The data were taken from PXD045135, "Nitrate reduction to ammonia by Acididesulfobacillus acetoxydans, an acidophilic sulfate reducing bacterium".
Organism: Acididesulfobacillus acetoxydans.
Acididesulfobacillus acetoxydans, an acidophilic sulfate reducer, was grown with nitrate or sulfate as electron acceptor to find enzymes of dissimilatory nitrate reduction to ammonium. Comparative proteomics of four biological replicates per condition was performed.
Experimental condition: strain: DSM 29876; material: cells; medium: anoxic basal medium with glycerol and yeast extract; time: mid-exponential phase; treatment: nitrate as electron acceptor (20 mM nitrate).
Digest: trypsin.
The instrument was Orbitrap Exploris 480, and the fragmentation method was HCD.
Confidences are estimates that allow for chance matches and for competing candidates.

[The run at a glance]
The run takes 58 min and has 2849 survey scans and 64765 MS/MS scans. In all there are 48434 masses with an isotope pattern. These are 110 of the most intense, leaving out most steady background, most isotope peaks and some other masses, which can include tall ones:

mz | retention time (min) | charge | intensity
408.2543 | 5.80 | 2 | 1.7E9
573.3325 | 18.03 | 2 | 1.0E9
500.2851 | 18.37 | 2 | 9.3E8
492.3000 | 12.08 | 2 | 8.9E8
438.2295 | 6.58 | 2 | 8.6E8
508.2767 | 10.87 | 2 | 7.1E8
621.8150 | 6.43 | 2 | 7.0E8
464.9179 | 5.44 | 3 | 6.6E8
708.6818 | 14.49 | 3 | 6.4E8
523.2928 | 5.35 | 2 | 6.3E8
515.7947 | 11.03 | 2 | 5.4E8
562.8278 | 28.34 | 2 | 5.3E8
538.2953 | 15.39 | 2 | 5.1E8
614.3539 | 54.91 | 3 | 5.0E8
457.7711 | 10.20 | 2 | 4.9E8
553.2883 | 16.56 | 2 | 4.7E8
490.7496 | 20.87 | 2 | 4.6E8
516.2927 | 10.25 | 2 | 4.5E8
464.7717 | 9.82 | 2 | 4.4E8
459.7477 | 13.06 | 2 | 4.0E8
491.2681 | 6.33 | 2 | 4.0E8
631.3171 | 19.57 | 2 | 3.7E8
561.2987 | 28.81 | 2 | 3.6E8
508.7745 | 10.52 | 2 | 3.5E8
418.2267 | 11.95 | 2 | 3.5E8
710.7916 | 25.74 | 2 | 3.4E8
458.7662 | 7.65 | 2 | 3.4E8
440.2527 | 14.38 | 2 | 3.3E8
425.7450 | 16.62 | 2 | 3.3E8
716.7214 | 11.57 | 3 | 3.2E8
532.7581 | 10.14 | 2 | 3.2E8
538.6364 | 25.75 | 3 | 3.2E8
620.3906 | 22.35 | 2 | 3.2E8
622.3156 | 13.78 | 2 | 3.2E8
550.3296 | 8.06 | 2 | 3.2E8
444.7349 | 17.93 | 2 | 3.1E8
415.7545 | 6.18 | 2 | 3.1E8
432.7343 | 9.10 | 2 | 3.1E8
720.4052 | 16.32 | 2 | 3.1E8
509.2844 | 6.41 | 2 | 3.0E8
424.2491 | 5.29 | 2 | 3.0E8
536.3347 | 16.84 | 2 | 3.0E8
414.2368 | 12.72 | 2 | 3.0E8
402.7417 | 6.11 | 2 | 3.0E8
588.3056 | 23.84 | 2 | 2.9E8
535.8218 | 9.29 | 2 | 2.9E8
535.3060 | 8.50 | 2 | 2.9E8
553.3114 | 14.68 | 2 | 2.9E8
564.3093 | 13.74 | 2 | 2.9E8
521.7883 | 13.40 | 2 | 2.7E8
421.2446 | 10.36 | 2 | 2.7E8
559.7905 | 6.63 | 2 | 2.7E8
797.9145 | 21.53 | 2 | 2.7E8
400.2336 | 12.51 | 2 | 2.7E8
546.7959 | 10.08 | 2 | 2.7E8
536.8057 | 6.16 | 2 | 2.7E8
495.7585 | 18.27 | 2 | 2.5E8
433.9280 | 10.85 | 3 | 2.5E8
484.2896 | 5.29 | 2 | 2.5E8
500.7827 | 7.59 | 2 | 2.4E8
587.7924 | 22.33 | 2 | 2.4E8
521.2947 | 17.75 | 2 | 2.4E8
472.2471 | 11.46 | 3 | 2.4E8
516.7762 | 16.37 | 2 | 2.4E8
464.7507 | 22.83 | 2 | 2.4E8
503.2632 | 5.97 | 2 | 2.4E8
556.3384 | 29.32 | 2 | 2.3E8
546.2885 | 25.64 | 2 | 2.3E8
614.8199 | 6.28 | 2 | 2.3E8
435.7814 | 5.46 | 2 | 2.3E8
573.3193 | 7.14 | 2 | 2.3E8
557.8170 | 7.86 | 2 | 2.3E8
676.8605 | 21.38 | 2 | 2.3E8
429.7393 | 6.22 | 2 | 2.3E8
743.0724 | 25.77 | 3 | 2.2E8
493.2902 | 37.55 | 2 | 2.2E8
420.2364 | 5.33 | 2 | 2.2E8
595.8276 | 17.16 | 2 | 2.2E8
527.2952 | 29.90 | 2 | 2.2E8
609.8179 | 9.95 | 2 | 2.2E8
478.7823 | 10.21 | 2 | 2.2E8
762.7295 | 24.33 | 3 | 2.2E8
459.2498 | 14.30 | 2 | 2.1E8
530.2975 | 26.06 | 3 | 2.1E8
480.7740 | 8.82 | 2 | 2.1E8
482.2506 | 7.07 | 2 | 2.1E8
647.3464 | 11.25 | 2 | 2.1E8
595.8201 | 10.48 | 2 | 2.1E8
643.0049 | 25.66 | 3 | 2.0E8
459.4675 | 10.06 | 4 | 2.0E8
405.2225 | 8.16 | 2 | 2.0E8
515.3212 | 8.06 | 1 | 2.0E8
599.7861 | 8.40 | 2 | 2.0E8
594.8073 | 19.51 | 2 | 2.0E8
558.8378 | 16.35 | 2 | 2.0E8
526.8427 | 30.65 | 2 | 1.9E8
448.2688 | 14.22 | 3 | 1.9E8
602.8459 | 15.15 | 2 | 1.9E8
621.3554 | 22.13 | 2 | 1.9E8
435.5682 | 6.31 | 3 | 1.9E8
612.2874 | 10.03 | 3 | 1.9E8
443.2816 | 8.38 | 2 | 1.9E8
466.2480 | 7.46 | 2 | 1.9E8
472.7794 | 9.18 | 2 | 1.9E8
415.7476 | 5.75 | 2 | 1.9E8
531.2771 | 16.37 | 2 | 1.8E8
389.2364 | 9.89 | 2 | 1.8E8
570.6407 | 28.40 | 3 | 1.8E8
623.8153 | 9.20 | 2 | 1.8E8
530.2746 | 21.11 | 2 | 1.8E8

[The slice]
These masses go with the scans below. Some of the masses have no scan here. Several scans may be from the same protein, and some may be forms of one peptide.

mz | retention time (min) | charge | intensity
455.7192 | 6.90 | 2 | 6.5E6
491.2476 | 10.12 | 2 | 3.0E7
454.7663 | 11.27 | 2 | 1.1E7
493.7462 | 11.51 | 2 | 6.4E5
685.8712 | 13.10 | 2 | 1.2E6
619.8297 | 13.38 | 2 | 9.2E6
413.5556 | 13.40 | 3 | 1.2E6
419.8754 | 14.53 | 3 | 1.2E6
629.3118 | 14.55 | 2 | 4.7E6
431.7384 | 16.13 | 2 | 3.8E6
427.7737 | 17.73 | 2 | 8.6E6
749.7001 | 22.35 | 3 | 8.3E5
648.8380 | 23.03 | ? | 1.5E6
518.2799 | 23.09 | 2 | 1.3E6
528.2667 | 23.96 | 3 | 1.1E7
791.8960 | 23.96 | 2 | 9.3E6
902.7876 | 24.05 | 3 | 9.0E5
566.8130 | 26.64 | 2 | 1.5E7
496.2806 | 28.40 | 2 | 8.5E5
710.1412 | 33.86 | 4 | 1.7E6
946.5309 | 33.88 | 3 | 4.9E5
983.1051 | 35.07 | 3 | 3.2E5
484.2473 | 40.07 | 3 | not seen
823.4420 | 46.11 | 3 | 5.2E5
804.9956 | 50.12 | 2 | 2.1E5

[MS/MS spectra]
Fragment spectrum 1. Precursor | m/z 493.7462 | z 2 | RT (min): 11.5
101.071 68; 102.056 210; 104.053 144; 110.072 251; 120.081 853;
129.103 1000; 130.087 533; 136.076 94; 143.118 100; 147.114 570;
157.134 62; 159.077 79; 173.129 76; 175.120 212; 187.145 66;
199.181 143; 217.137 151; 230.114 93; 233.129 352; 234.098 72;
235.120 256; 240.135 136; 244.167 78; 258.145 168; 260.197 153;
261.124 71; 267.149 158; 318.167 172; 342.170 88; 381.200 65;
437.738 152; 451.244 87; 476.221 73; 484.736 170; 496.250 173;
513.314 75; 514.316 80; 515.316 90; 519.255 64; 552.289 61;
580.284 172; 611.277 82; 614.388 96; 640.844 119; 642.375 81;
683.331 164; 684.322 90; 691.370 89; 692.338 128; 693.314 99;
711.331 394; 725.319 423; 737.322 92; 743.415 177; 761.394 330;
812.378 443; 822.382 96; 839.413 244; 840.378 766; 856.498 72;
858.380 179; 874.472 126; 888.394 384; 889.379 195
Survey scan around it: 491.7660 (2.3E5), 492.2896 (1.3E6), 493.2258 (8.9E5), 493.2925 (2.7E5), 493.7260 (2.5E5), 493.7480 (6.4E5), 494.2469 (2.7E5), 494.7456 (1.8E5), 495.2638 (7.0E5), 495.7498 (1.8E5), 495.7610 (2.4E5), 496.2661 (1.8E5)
Ion assignments: y1+ +K 147.114; y5+ 692.338; y6+ +F 839.413; b3+ +FFR 451.244; b4+ +E 580.284; b5+ +M 711.331; b6+ +E 840.378; y1-H2O+ 129.103; y1-NH3+ 130.087; y2-H2O+ 258.145; y6-NH3+ 822.382; b5-H2O+ 693.314; a2+ 267.149; a6+ 812.378; parent-H2O++ 484.736; E immonium 102.056; M immonium 104.053; F immonium 120.081
Candidate: FFREMEK
Assignment confidence: 0.99
From: Phosphoribosylaminoimidazole-succinocarboxamide synthase (purC, A0A8S0W7N9)

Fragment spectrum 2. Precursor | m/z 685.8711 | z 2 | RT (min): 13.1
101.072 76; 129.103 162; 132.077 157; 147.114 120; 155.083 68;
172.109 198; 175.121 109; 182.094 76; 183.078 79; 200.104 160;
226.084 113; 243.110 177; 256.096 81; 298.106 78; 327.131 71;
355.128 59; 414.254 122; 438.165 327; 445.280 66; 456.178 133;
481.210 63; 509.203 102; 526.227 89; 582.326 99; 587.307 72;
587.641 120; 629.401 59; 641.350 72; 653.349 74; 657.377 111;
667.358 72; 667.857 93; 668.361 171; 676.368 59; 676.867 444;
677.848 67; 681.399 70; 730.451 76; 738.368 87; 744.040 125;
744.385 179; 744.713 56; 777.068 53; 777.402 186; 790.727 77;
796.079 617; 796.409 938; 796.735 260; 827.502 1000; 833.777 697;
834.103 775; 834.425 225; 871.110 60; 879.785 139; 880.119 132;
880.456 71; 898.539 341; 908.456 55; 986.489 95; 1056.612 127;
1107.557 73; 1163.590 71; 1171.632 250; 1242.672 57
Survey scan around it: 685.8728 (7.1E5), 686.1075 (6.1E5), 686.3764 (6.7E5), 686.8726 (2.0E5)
Ion assignments: y1+ +K 147.114; y4+ +QAV 445.280; y6+ +AI 629.401; y7+ +T 730.451; y8+ +P 827.502; y8++ 414.254; y9+ +A 898.539; y11+ +GT 1056.612; y12+ +D 1171.632; y13+ +A 1242.672; b2+ +QA 200.104; y1-H2O+ 129.103; b2-H2O+ 182.094; b2-NH3+ 183.078; b3-NH3+ 298.106; b4-NH3+ 355.128; b5-NH3+ 456.178; b6-H2O+ 526.227; b10-H2O+ 908.456; b12-H2O+ 1107.557; a1+ 101.072; a2+ 172.109; parent-H2O++ 676.867; int PTAIQA 582.326
Candidate: QADGTAPTAIQAVK
Assignment confidence: 0.99
From: Uncharacterized protein (DEACI_3482, A0A8S0X1B7)

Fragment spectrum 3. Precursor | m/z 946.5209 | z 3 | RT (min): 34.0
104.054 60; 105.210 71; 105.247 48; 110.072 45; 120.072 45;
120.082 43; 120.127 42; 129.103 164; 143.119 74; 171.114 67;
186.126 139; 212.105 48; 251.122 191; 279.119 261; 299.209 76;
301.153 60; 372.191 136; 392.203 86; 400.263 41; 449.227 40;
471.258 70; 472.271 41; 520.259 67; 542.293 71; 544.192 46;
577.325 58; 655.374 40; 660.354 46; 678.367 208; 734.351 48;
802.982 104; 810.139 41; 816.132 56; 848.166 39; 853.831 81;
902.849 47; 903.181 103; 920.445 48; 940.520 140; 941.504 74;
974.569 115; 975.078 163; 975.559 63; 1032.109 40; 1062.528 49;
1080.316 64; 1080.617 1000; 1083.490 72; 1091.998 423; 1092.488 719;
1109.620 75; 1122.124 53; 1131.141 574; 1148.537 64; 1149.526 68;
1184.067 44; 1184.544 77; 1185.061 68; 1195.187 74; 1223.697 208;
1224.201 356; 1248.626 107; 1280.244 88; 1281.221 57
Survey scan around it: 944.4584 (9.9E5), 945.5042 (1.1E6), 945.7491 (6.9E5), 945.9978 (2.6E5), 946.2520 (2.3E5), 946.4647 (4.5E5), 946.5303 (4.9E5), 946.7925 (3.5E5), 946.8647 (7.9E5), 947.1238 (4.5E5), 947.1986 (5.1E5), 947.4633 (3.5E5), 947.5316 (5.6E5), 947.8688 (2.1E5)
Ion assignments: y15++ 802.982; y18++ +LTE 974.569; y20++ +PD 1080.617; y21++ +T 1131.141; y22++ +K 1195.187; y23++ +G 1223.697; y23+++ 816.132; y24++ +L 1280.244; y24+++ 853.831; y25+++ +F 902.849; b2+ +MF 279.119; b3+ +L 392.203; b4+ +G 449.227; b5+ +K 577.325; b6+ +T 678.367; y21-H2O++ 1122.124; b6-H2O+ 660.354; a2+ 251.122; parent-H2O+++ 940.520; int LG-CO 143.119; int LG 171.114; int GK 186.126; int LGK 299.209; M immonium 104.054; F immonium 120.082; y25+++ isotope 903.181; y18++ isotope 975.078; y23++ isotope 1224.201
Candidate: MFLGKTPDLTEVRPELVVLSPGVSPR
Assignment confidence: 0.90
From: UDP-N-acetylmuramoylalanine--D-glutamate ligase (murD, A0A8S0X6Y9)

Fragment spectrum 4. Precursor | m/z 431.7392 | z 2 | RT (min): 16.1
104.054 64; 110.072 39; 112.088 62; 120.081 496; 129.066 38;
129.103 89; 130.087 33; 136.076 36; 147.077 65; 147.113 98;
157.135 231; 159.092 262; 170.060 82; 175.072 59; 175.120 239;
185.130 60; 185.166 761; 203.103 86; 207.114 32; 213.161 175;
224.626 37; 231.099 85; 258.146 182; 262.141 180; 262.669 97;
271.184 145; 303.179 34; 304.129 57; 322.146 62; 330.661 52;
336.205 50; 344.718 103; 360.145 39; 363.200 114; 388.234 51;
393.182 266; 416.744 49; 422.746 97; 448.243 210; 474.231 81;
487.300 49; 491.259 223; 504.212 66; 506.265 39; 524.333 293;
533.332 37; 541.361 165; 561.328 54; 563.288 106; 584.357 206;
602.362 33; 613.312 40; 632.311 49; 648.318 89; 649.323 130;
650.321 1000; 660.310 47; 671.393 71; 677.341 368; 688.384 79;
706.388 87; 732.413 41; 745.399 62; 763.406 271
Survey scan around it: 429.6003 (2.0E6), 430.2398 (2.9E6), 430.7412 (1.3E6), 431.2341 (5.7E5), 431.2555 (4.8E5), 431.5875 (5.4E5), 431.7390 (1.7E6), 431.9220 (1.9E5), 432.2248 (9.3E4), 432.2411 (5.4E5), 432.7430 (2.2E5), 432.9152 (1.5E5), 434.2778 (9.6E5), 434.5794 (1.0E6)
Ion assignments: y1+ +K 147.113; y2+ +D 262.141; y3+ +M 393.182; y4+ +I 506.265; y5+ +G 563.288; y6+ +S 650.321; y7+ +L 763.406; b2+ +VL 213.161; y1-H2O+ 129.103; y1-NH3+ 130.087; y6-H2O+ 632.311; y7-H2O+ 745.399; a2+ 185.166; int LSG 258.146; M immonium 104.054
Candidate: VLSGIMDK
Assignment confidence: 0.99
From: Phosphoribosylaminoimidazole-succinocarboxamide synthase (purC, A0A8S0W7N9)

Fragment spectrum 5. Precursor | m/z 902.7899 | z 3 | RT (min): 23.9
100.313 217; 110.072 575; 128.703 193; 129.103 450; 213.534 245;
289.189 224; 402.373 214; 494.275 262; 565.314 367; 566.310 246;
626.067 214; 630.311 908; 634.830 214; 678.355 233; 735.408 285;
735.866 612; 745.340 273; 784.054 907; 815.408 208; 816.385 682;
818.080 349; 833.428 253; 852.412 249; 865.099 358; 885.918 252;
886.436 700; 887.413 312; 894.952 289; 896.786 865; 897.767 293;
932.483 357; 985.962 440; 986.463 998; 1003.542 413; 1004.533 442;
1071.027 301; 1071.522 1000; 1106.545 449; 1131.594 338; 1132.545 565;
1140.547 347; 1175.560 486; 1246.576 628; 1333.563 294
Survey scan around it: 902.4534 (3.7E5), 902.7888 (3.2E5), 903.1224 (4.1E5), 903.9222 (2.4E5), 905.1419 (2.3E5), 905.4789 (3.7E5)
Ion assignments: no ion series assigned
Candidate: none found

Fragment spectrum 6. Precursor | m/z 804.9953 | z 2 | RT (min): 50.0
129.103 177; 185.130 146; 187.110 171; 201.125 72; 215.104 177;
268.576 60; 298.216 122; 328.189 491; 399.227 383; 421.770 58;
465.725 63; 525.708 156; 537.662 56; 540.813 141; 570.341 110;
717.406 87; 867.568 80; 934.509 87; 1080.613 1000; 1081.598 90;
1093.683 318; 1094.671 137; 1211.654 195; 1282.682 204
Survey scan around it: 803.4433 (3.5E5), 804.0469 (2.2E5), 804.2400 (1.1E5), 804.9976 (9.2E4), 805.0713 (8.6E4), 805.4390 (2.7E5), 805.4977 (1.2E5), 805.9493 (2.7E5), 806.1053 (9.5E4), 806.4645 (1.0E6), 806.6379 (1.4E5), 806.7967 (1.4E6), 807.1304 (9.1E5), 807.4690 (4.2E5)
Ion assignments: y9+ 867.568; y11+ +PE 1093.683; b2+ +AL 185.130; b3+ +L 298.216; y1-H2O+ 129.103; y2-NH3+ 187.110
Candidate: ALLAFPEPLVLLAGGK
Assignment confidence: 0.90
From: UDP-N-acetylmuramoylalanine--D-glutamate ligase (murD, A0A8S0X6Y9)

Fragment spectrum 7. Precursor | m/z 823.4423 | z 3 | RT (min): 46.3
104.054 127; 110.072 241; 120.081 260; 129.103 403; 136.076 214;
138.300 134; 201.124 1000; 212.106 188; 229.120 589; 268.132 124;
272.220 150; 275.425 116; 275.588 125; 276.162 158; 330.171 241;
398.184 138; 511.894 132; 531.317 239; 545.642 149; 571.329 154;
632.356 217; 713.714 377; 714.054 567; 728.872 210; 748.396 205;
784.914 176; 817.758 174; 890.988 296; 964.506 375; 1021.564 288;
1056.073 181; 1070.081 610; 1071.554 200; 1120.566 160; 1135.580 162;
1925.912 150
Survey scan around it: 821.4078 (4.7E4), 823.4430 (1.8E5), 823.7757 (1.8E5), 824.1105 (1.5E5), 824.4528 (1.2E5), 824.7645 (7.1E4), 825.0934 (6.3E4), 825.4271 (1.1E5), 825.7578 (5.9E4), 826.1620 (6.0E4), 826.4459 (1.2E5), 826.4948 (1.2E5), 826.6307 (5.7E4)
Ion assignments: y2+ +EK 276.162; y5+ +ALA 531.317; y6+ +T 632.356; y14++ 784.914; y16++ +LV 890.988; y17++ +F 964.506; y18++ +N 1021.564; y19++ +P 1070.081; y19+++ 713.714; b2+ +DI 229.120; b3+ +T 330.171; y1-H2O+ 129.103; a2+ 201.124; parent-NH3+++ 817.758; int PN 212.106; int PNFLV 571.329; M immonium 104.054; H immonium 110.072; F immonium 120.081; y19+++ isotope 714.054
Candidate: DITPNFLVIHAQDQLMTALAEK
Assignment confidence: 0.90
From: PTS system, Lactose/Cellobiose specific IIA subunit (DEACI_3466, A0A8S0Y4J5)

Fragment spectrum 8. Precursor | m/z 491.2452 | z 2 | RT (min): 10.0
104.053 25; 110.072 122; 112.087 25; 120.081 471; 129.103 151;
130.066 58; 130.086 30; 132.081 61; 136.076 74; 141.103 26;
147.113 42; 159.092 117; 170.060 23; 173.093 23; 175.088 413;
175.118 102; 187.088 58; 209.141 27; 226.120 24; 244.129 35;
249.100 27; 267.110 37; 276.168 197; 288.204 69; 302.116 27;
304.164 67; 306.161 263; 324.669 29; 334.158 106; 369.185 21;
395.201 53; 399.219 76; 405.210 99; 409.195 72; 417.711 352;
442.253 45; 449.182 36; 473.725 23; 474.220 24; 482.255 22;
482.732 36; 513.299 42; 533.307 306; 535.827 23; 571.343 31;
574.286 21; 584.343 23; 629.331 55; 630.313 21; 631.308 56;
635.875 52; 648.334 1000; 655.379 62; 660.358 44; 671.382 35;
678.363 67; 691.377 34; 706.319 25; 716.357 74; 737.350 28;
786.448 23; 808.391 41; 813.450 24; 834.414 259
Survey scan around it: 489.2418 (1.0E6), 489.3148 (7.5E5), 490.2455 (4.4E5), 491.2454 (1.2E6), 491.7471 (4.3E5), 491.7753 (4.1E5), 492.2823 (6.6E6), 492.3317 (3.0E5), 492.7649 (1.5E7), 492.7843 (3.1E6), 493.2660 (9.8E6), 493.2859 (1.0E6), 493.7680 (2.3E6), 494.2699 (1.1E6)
Ion assignments: y1+ +R 175.118; y2+ +T 276.168; y3+ +E 405.210; y4+ +K 533.307; y5+ +D 648.334; y5++ 324.669; y6+ +W 834.414; y6++ 417.711; b2+ +FW 334.158; b3+ +D 449.182; b5+ +KE 706.319; y5-H2O+ 630.313; y5-NH3+ 631.308; y6-NH3++ 409.195; a2+ 306.161; parent-NH3++ 482.732; int DK 244.129; int WD 302.116; int DKET 474.220; R-NH3 immonium 112.087; F immonium 120.081; W immonium 159.092
Candidate: FWDKETR
Assignment confidence: 0.99
From: Phosphoribosylaminoimidazole-succinocarboxamide synthase (purC, A0A8S0W7N9)

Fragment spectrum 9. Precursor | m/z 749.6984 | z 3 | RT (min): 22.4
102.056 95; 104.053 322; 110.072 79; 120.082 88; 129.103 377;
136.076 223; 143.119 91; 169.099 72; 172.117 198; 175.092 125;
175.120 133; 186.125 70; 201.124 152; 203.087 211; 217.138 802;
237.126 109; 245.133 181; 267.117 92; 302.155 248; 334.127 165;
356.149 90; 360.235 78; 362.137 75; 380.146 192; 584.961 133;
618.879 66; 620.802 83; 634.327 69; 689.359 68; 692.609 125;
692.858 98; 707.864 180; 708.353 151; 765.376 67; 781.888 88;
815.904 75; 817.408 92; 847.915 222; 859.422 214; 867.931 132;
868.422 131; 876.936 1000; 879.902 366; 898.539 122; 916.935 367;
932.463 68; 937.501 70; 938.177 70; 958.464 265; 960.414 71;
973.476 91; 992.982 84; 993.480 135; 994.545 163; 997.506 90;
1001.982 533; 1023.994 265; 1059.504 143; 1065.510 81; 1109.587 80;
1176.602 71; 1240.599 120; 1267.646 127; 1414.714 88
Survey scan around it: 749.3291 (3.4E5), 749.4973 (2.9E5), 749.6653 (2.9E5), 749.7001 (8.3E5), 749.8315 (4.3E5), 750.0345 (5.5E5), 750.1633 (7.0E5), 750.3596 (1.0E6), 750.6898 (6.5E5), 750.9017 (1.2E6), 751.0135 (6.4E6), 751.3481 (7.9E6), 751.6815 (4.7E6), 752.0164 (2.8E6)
Ion assignments: y1+ +R 175.120; y3+ +GK 360.235; y9+ 994.545; y10+ +D 1109.587; y12+ +GT 1267.646; y12++ 634.327; y13+ +F 1414.714; y13++ 707.864; y14++ +D 765.376; y15++ +T 815.904; y16++ +S 859.422; y17++ +D 916.935; y18++ +I 973.476; y19++ +G 1001.982; b2+ +MI 245.133; b3+ +G 302.155; y19-H2O++ 992.982; y19-NH3++ 993.480; a2+ 217.138; M immonium 104.053; F immonium 120.082
Candidate: MIGIDSTDFGTDSGTNFKGKR
Assignment confidence: 0.99
From: UDP-N-acetylmuramoylalanine--D-glutamate ligase (murD, A0A8S0X6Y9)

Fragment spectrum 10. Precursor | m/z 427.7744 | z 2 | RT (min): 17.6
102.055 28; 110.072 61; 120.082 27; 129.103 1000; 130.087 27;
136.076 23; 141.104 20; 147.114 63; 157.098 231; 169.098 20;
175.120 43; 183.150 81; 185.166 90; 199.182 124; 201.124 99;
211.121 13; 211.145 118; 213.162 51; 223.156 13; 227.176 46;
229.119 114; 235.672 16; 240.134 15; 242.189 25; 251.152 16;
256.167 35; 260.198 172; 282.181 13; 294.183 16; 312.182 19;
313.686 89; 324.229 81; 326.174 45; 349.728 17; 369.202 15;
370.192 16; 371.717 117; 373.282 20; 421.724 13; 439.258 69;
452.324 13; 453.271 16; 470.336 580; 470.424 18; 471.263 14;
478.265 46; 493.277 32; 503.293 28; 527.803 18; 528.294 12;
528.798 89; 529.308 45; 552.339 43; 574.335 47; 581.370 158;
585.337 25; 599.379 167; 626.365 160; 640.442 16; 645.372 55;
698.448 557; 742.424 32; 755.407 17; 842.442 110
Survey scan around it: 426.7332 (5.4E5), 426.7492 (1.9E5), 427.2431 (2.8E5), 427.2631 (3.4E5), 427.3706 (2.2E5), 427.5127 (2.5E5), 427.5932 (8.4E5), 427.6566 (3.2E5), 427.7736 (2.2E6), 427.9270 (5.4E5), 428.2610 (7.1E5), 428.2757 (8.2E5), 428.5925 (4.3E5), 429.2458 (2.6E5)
Ion assignments: y1+ +K 147.114; y2+ +L 260.198; y3+ +I 373.282; y4+ +P 470.336; y4++ 235.672; y5+ +E 599.379; y6+ +V 698.448; y6++ 349.728; b2+ +GV 157.098; b3+ +V 256.167; y1-NH3+ 130.087; y2-H2O+ 242.189; y4-H2O+ 452.324; y5-H2O+ 581.370; a2+ 129.103; int PI-CO 183.150; int VE-CO 201.124; int PI 211.145; int VE 229.119; int PIL 324.229; int VEP 326.174; int VEPI 439.258; int EPIL 453.271; E immonium 102.055
Candidate: GVVEPILK
Assignment confidence: 0.99
From: UDP-N-acetylmuramoylalanine--D-glutamate ligase (murD, A0A8S0X6Y9)
Another precursor seems to contribute: LLVLSEPPKER [z=3] - y1+ 175.120; b2+ 227.176; y4+ 529.308; y5+ 626.365; y6+ 755.407; y7+ 842.442

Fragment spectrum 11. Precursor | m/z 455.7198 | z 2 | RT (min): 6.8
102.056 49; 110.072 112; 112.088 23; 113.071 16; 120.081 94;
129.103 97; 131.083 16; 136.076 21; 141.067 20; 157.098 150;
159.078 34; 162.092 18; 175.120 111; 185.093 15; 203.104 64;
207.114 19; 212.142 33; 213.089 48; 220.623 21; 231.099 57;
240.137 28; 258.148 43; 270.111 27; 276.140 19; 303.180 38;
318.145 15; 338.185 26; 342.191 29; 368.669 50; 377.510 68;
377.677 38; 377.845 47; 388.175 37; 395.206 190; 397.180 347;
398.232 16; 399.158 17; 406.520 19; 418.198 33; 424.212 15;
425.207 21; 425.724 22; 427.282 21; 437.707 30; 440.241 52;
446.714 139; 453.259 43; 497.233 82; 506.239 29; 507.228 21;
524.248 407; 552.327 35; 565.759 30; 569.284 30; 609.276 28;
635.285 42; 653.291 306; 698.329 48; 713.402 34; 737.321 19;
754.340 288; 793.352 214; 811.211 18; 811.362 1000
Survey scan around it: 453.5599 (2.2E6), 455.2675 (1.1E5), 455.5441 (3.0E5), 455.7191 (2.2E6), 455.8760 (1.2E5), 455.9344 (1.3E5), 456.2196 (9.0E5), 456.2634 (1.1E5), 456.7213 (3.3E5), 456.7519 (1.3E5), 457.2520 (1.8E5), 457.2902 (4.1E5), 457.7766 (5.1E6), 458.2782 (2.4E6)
Ion assignments: y1+ +R 175.120; y2+ +Y 338.185; y3+ +G 395.206; y4+ +E 524.248; y5+ +E 653.291; y6+ +T 754.340; y6++ 377.677; y7+ +G 811.362; b2+ +VG 157.098; b3+ +T 258.148; y4-H2O+ 506.239; y4-NH3+ 507.228; y5-H2O+ 635.285; y5-H2O++ 318.145; y6-NH3+ 737.321; y6-H2O++ 368.669; y7-H2O+ 793.352; y7-H2O++ 397.180; b3-H2O+ 240.137; a2+ 129.103; parent-H2O++ 446.714; int GT-CO 131.083; int GT-H2O 141.067; int GT 159.078; int TE-CO 203.104; int TE-H2O 213.089; int TE 231.099; E immonium 102.056; R-NH3 immonium 112.088; Y immonium 136.076
Candidate: VGTEEGYR
Assignment confidence: 0.99
From: Phosphoribosylaminoimidazole-succinocarboxamide synthase (purC, A0A8S0W7N9)

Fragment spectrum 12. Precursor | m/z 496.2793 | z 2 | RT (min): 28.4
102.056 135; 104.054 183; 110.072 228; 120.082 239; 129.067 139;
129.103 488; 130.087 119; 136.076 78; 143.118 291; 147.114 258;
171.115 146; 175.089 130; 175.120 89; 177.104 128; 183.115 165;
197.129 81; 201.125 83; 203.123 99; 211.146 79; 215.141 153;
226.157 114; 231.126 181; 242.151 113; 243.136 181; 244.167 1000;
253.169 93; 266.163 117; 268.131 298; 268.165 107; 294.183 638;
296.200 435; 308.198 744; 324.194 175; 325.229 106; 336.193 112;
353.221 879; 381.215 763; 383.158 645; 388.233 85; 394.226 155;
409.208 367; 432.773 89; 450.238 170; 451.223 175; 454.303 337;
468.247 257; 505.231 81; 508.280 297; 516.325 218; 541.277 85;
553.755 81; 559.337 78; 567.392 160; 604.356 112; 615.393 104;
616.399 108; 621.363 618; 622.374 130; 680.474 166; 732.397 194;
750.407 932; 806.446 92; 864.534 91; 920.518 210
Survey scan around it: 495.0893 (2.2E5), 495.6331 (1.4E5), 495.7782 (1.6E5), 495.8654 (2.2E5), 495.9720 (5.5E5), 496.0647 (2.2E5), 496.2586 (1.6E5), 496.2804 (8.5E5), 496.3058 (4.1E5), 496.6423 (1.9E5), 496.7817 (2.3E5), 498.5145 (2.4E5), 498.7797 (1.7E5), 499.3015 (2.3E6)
Ion assignments: y1+ +K 147.114; y2+ +F 294.183; y3+ +D 409.208; y4+ +V 508.280; y5+ +L 621.363; y6+ +E 750.407; y8+ +GI 920.518; b2+ +AG 129.067; b3+ +I 242.151; y1-H2O+ 129.103; y1-NH3+ 130.087; y6-H2O+ 732.397; E immonium 102.056; F immonium 120.082
Candidate: AGIELVDFK
Assignment confidence: 0.99
From: Phosphoribosylaminoimidazole-succinocarboxamide synthase (purC, A0A8S0W7N9)

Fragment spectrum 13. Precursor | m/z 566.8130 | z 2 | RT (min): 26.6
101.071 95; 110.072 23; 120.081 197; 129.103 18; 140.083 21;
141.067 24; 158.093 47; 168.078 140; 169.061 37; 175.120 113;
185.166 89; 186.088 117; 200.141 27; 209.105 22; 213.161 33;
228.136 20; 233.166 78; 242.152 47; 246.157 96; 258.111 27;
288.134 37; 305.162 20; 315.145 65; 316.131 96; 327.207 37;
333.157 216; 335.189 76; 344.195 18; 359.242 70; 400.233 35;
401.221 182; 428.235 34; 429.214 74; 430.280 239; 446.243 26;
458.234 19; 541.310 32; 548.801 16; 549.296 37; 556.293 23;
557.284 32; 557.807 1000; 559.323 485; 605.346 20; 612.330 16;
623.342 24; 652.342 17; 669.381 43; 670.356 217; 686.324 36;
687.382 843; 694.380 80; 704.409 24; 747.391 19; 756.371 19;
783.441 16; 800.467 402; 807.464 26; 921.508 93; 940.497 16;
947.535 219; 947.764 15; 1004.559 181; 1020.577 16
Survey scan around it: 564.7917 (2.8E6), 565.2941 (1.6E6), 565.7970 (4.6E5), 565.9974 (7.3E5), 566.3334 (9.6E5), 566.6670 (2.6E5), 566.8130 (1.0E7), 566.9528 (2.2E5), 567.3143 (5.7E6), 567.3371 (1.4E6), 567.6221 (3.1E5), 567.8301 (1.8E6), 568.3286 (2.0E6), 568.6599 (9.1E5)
Ion assignments: y1+ +R 175.120; y2+ +A 246.157; y3+ +L 359.242; y4+ +A 430.280; y5+ +E 559.323; y6+ +Q 687.382; y6++ 344.195; y7+ +I 800.467; y8+ +F 947.535; y9+ +G 1004.559; b2+ +QG 186.088; b3+ +F 333.157; b4+ +I 446.243; y5-H2O+ 541.310; y6-NH3+ 670.356; y6-H2O++ 335.189; y7-NH3+ 783.441; b2-H2O+ 168.078; b2-NH3+ 169.061; b3-H2O+ 315.145; b3-NH3+ 316.131; b4-H2O+ 428.235; b4-NH3+ 429.214; b5-H2O+ 556.293; b6-NH3+ 686.324; b7-H2O+ 756.371; b9-H2O+ 940.497; a1+ 101.071; a2+ 158.093; a3+ 305.162; parent-H2O++ 557.807; int IQ 242.152; int QE 258.111; F immonium 120.081
Candidate: QGFIQEALAR
Assignment confidence: 0.99
From: UDP-N-acetylmuramoylalanine--D-glutamate ligase (murD, A0A8S0X6Y9)
Another precursor seems to contribute: LVNIAIEAYK [z=2] - b2+ 213.161; b3+ 327.207; y5+ 623.342; y6+ 694.380; y7+ 807.464; y8+ 921.508; y9+ 1020.577

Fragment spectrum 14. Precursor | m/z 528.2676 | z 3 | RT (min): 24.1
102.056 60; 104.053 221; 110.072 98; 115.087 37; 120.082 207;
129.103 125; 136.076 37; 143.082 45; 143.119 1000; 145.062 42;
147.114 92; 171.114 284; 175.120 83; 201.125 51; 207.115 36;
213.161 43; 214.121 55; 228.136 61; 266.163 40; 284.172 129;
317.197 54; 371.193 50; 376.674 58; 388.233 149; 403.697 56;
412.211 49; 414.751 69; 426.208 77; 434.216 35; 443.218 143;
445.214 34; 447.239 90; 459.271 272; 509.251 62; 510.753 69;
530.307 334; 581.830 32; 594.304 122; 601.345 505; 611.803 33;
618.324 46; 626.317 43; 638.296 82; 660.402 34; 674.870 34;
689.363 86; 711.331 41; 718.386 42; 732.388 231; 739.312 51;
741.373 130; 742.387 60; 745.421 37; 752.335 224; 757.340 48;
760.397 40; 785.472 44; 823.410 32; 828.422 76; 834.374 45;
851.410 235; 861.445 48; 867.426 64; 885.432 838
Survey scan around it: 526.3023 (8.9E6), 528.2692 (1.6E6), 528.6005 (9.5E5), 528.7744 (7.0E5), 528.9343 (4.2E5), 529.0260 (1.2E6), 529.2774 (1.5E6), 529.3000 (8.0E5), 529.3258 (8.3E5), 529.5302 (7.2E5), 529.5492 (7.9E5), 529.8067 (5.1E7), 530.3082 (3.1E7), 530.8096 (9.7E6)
Ion assignments: y1+ +R 175.120; y3+ +AA 317.197; y4+ +A 388.233; y5+ +A 459.271; y6+ +A 530.307; y7+ +A 601.345; y8+ +M 732.388; b2+ +GS 145.062; b5+ +HNL 509.251; b6+ +E 638.296; b7+ +N 752.335; b7++ 376.674; b8+ +V 851.410; b8++ 426.208; b8-NH3+ 834.374; a8+ 823.410; int AAA 214.121; E immonium 102.056; M immonium 104.053; H immonium 110.072
Candidate: GSHNLENVMAAAAAAR
Assignment confidence: 0.99
From: UDP-N-acetylmuramoylalanine--D-glutamate ligase (murD, A0A8S0X6Y9)
Another precursor seems to contribute: GIGSFFYHK [z=2] - y1+ 147.114; b2+ 171.114; b3+ 228.136; y2+ 284.172; y3+ 447.239; y4+ 594.304; y5+ 741.373; y7+ 885.432

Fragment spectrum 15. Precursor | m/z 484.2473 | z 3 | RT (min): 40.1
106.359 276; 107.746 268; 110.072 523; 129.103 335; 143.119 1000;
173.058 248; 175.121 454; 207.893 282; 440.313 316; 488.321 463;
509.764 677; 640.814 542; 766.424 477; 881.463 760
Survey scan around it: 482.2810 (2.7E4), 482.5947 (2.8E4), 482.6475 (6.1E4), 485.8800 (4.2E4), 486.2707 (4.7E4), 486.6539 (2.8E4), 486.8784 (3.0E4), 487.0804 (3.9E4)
Ion assignments: y1+ +R 175.121; y4+ +TLV 488.321; y6+ +FM 766.424; y7+ +D 881.463; y8++ +H 509.764; y10++ +DF 640.814; a2+ 143.119; H immonium 110.072
Candidate: GLDFHDFMTLVR
Assignment confidence: 0.99
From: UDP-N-acetylmuramoylalanine--D-glutamate ligase (murD, A0A8S0X6Y9)

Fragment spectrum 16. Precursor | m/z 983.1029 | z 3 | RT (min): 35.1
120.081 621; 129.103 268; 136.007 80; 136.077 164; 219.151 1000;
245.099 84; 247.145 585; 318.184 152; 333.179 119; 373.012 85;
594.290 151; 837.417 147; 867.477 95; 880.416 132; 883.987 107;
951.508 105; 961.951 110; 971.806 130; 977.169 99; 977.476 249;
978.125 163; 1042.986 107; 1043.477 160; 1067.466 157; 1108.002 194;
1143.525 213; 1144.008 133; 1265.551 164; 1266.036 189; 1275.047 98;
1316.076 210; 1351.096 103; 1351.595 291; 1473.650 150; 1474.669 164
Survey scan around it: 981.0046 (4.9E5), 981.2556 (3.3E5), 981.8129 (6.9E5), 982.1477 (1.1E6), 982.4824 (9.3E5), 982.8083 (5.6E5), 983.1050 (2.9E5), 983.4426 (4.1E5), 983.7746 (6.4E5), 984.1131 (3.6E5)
Ion assignments: y3+ +GEK 333.179; y5+ +FN 594.290; y8+ +ATA 837.417; y10+ +DD 1067.466; y13+ +DYK 1473.650; y17++ 1042.986; y23++ 1351.096; b2+ +VF 247.145; b3+ +A 318.184; b12+ 1474.669; y1-H2O+ 129.103; a2+ 219.151; F immonium 120.081; Y immonium 136.077; y23++ isotope 1351.595
Candidate: VFATDEAEYYWVDYKDDATAFNGEK
Assignment confidence: 0.90
From: Phosphoribosylaminoimidazole-succinocarboxamide synthase (purC, A0A8S0W7N9)

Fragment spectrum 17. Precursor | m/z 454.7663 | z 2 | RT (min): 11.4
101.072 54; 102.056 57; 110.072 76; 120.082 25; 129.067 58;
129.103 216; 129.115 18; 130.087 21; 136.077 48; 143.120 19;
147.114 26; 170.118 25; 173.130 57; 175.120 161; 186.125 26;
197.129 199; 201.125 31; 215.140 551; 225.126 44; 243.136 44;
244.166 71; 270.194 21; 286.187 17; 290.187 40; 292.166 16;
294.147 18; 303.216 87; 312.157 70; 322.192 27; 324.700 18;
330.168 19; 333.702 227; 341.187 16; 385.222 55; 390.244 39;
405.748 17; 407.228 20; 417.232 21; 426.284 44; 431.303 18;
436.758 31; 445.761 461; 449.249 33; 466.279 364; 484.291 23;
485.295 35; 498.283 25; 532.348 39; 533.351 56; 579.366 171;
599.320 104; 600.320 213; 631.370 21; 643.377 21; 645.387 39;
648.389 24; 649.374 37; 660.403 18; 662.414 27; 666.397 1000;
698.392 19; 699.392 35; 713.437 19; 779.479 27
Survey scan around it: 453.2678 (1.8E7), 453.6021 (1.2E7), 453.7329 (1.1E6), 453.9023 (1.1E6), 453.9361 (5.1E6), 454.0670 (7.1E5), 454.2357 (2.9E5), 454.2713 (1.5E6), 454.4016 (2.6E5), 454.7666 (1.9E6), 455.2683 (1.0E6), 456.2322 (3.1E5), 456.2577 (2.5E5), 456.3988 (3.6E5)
Ion assignments: y1+ +R 175.120; y2+ +K 303.216; y3+ +Y 466.279; y4+ +L 579.366; y4++ 290.187; y5+ +S 666.397; y5++ 333.702; y6+ +I 779.479; y6++ 390.244; b2+ +EI 243.136; b3+ +S 330.168; y2-NH3+ 286.187; y3-NH3+ 449.249; y5-H2O+ 648.389; y5-NH3+ 649.374; y5-H2O++ 324.700; b2-H2O+ 225.126; b3-H2O+ 312.157; a1+ 102.056; a2+ 215.140; parent-H2O++ 445.761; int IS-CO 173.130; int IS 201.125; int YK 292.166; R immonium 129.115; Y immonium 136.077
Candidate: EISLYKR
Assignment confidence: 0.99
From: PTS system, Lactose/Cellobiose specific IIA subunit (DEACI_3466, A0A8S0Y4J5)
Another precursor seems to contribute: RIDVDVQTGKVK [z=3] - y1+ 147.114; b2+ 270.194; b3+ 385.222; y4+ 431.303; b4+ 484.291; y5+ 532.348; b5+ 599.320; b6+ 698.392

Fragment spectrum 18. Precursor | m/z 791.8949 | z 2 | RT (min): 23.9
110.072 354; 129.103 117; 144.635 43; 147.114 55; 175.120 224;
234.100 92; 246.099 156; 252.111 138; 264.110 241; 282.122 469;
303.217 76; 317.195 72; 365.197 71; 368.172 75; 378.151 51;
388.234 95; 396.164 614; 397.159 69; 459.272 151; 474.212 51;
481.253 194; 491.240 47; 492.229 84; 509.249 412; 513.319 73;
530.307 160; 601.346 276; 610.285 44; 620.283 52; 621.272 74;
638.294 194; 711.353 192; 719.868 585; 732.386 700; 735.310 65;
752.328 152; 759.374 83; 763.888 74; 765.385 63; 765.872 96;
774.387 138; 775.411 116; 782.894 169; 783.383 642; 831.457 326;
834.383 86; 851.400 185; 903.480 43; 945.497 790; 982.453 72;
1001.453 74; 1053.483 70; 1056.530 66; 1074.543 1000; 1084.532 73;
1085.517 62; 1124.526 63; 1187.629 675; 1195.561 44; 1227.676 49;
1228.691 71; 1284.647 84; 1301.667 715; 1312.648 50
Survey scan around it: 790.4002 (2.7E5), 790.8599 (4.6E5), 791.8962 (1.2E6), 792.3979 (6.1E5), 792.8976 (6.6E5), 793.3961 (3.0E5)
Same neutral mass as scan 14, at another charge and at about the same time. The peaks in common include scan 14's b8+, y1+, y3+, y4+, y5+, y6+, y7+ and y8+.
Ion assignments: y1+ +R 175.120; y3+ +AA 317.195; y4+ +A 388.234; y5+ +A 459.272; y6+ +A 530.307; y7+ +A 601.346; y8+ +M 732.386; y9+ +V 831.457; y10+ +N 945.497; y11+ +E 1074.543; y12+ +L 1187.629; y13+ +N 1301.667; y14++ +H 719.868; b3+ +GSH 282.122; b4+ +N 396.164; b5+ +L 509.249; b6+ +E 638.294; b7+ +N 752.328; b8+ +V 851.400; b9+ +M 982.453; b10+ +A 1053.483; b11+ +A 1124.526; b12+ +A 1195.561; y11-H2O+ 1056.530; y13-NH3+ 1284.647; y14-NH3++ 711.353; b3-H2O+ 264.110; b4-H2O+ 378.151; b5-H2O+ 491.240; b5-NH3+ 492.229; b6-H2O+ 620.283; b6-NH3+ 621.272; b7-NH3+ 735.310; b8-NH3+ 834.383; a4+ 368.172; a5+ 481.253; parent-H2O++ 782.894; parent-NH3++ 783.383; int HN 252.111; int HNL 365.197; H immonium 110.072
Candidate: GSHNLENVMAAAAAAR
Assignment confidence: 0.99
From: UDP-N-acetylmuramoylalanine--D-glutamate ligase (murD, A0A8S0X6Y9)

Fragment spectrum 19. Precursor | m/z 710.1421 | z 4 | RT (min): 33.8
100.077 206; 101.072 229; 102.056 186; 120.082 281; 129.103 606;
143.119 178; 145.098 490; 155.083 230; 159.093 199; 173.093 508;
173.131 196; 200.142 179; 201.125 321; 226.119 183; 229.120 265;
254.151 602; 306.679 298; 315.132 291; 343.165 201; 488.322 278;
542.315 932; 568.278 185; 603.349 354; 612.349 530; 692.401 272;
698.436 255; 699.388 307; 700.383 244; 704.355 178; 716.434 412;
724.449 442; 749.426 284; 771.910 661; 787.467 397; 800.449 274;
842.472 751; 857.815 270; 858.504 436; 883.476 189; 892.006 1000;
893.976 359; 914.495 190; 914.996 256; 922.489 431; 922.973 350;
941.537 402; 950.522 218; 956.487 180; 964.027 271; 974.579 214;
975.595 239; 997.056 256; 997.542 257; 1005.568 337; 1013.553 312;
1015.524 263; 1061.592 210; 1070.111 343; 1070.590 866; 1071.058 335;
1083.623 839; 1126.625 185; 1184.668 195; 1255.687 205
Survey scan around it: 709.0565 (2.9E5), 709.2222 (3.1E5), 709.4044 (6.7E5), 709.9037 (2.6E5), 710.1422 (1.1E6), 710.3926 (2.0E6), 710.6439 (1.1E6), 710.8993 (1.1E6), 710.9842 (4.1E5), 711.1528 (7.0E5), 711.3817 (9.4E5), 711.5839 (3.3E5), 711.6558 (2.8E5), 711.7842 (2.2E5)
Ion assignments: y6+ 612.349; y6++ 306.679; y7+ +S 699.388; y18++ 974.579; b16++ 914.495; b17++ +V 964.027; b18++ +V 1013.553; b19++ +L 1070.111; y16-H2O++ 858.504; b19-NH3++ 1061.592; E immonium 102.056; F immonium 120.082; b16++ isotope 914.996
Candidate: MFLGKTPDLTEVRPELVVLSPGVSPR
Assignment confidence: 0.60
From: UDP-N-acetylmuramoylalanine--D-glutamate ligase (murD, A0A8S0X6Y9), if the peptide is right

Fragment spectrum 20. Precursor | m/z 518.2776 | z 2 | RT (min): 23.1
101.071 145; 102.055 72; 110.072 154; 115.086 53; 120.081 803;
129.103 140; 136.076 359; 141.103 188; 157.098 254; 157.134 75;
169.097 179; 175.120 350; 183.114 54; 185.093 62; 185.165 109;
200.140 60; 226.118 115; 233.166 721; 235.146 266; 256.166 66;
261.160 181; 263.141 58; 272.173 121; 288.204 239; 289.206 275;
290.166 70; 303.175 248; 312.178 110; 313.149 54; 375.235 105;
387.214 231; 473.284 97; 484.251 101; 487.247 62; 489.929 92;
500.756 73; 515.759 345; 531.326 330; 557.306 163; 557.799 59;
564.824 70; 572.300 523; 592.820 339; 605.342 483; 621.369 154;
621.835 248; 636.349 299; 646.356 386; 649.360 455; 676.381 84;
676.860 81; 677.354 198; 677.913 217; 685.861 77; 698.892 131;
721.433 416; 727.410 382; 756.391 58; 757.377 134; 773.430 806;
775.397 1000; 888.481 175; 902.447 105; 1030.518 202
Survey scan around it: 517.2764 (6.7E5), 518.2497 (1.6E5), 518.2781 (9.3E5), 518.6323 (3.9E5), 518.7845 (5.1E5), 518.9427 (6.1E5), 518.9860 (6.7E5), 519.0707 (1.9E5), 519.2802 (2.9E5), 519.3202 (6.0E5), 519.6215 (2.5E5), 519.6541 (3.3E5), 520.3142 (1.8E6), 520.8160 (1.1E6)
Ion assignments: y1+ +R 175.120; y2+ +L 288.204; y3+ +S 375.235; y5+ +GV 531.326; y6+ +D 646.356; y7+ +E 775.397; y8+ +L 888.481; b2+ +FL 261.160; a2+ 233.166; E immonium 102.055; F immonium 120.081
Candidate: FLEDGVSLR
Assignment confidence: 0.99
From: UDP-N-acetylmuramoylalanine--D-glutamate ligase (murD, A0A8S0X6Y9)

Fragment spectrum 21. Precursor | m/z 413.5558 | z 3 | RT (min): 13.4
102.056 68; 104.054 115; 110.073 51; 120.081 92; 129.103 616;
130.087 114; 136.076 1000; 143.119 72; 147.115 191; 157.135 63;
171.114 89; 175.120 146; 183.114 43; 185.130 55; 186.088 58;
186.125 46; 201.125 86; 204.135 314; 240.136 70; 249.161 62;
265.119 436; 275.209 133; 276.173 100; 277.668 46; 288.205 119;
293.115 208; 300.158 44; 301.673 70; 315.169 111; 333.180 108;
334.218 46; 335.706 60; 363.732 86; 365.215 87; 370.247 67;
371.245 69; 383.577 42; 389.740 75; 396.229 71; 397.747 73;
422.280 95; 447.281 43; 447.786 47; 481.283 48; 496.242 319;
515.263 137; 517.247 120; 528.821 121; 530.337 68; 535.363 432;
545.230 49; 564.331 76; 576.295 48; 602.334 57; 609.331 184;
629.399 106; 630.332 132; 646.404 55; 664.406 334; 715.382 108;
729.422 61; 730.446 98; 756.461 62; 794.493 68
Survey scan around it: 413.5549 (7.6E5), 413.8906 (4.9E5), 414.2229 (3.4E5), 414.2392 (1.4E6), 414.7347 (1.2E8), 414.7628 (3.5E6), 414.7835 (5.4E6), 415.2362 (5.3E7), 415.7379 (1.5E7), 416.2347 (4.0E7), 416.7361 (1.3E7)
Ion assignments: y1+ +K 147.115; y2+ +G 204.135; y3+ +E 333.180; y4+ +Y 496.242; y5+ +L 609.331; b5+ 517.247; b6+ +L 630.332; y1-H2O+ 129.103; y1-NH3+ 130.087; y2-H2O+ 186.125; y3-H2O+ 315.169; y9-NH3++ 481.283; b3-H2O++ 186.088; a6+ 602.334; int KGAL 370.247; E immonium 102.056; M immonium 104.054; Y immonium 136.076
Candidate: MEKGALLYEGK
Assignment confidence: 0.99
From: Phosphoribosylaminoimidazole-succinocarboxamide synthase (purC, A0A8S0W7N9)

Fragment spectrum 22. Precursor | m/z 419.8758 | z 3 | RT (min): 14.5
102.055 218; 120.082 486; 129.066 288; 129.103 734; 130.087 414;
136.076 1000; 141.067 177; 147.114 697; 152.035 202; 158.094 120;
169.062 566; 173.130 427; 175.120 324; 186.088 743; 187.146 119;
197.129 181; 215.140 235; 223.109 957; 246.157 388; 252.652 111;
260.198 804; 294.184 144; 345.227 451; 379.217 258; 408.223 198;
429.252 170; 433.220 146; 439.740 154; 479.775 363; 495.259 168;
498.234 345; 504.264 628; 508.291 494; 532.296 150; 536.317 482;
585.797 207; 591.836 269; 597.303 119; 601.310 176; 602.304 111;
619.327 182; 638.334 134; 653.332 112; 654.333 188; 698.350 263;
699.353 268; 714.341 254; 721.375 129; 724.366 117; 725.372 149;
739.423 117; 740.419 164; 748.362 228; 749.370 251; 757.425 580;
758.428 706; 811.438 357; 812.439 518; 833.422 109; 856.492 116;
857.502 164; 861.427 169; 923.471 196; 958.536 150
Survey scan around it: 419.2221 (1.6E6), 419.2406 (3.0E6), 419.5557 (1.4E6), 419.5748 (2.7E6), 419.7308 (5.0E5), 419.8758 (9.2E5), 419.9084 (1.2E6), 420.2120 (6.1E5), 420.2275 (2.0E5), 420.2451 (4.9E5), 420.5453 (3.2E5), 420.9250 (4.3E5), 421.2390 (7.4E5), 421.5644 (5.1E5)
Ion assignments: y1+ +K 147.114; y2+ +F 294.184; y4+ +EL 536.317; y7++ +ERG 439.740; y8++ +E 504.264; y9++ +Y 585.797; y1-H2O+ 129.103; y1-NH3+ 130.087; y8-H2O++ 495.259; a2+ 223.109; E immonium 102.055; F immonium 120.082; Y immonium 136.076
Candidate: SYEERGELFK
Assignment confidence: 0.99
From: UDP-N-acetylmuramoylalanine--D-glutamate ligase (murD, A0A8S0X6Y9)
Another precursor seems to contribute: FREVSEYVAR [z=3] - y1+ 175.120; y2+ 246.157; y3+ 345.227; b3+ 433.220; y4+ 508.291; b5+ 619.327; y6+ 724.366; b6+ 748.362

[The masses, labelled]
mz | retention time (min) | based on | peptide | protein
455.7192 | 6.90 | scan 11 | VGTEEGYR | purC
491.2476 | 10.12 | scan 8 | FWDKETR | purC
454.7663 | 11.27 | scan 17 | EISLYKR | PTS system, Lactose/Cellobiose specific IIA subunit (A0A8S0Y4J5)
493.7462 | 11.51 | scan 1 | FFREMEK | purC
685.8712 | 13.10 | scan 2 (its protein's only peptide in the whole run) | QADGTAPTAIQAVK | Uncharacterized protein (A0A8S0X1B7) (rests on one peptide)
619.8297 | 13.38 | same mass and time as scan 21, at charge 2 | MEKGALLYEGK | purC
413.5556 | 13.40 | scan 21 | MEKGALLYEGK | purC
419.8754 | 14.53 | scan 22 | SYEERGELFK | murD
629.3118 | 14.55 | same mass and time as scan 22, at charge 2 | SYEERGELFK | murD
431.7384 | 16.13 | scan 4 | VLSGIMDK | purC
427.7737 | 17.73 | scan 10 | GVVEPILK | murD
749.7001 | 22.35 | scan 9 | MIGIDSTDFGTDSGTNFKGKR | murD
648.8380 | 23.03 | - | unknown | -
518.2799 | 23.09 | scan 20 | FLEDGVSLR | murD
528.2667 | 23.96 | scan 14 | GSHNLENVMAAAAAAR | murD
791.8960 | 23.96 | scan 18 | GSHNLENVMAAAAAAR | murD
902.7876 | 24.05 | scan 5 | unknown | -
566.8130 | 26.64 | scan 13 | QGFIQEALAR | murD
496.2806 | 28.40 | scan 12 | AGIELVDFK | purC
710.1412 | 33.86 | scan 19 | MFLGKTPDLTEVRPELVVLSPGVSPR (uncertain) | murD, if the peptide is right
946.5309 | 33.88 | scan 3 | MFLGKTPDLTEVRPELVVLSPGVSPR | murD
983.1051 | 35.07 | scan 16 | VFATDEAEYYWVDYKDDATAFNGEK | purC
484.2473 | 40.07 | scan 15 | GLDFHDFMTLVR | murD
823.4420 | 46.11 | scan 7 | DITPNFLVIHAQDQLMTALAEK | PTS system, Lactose/Cellobiose specific IIA subunit (A0A8S0Y4J5)
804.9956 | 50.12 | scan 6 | ALLAFPEPLVLLAGGK | murD

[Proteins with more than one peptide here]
- Scans 1, 4, 8, 11, 12, 16 and 21: 7 peptides of Phosphoribosylaminoimidazole-succinocarboxamide synthase (purC, A0A8S0W7N9). These scans cover residues 1-11, 15-39, 57-63, 105-112, 161-177 and 200-206 of its 238 residues.
- Scans 3, 6, 9, 10, 13, 14, 15, 18, 20 and 22: 9 peptides of UDP-N-acetylmuramoylalanine--D-glutamate ligase (murD, A0A8S0X6Y9). These scans cover residues 1-21, 69-104, 257-265, 275-282, 290-305, 354-369, 372-383 and 448-457 of its 515 residues. Scan 19 may belong here too.
- Scans 7 and 17: 2 peptides of PTS system, Lactose/Cellobiose specific IIA subunit (DEACI_3466, A0A8S0Y4J5). These scans cover residues 80-101 and 107-113 of its 122 residues.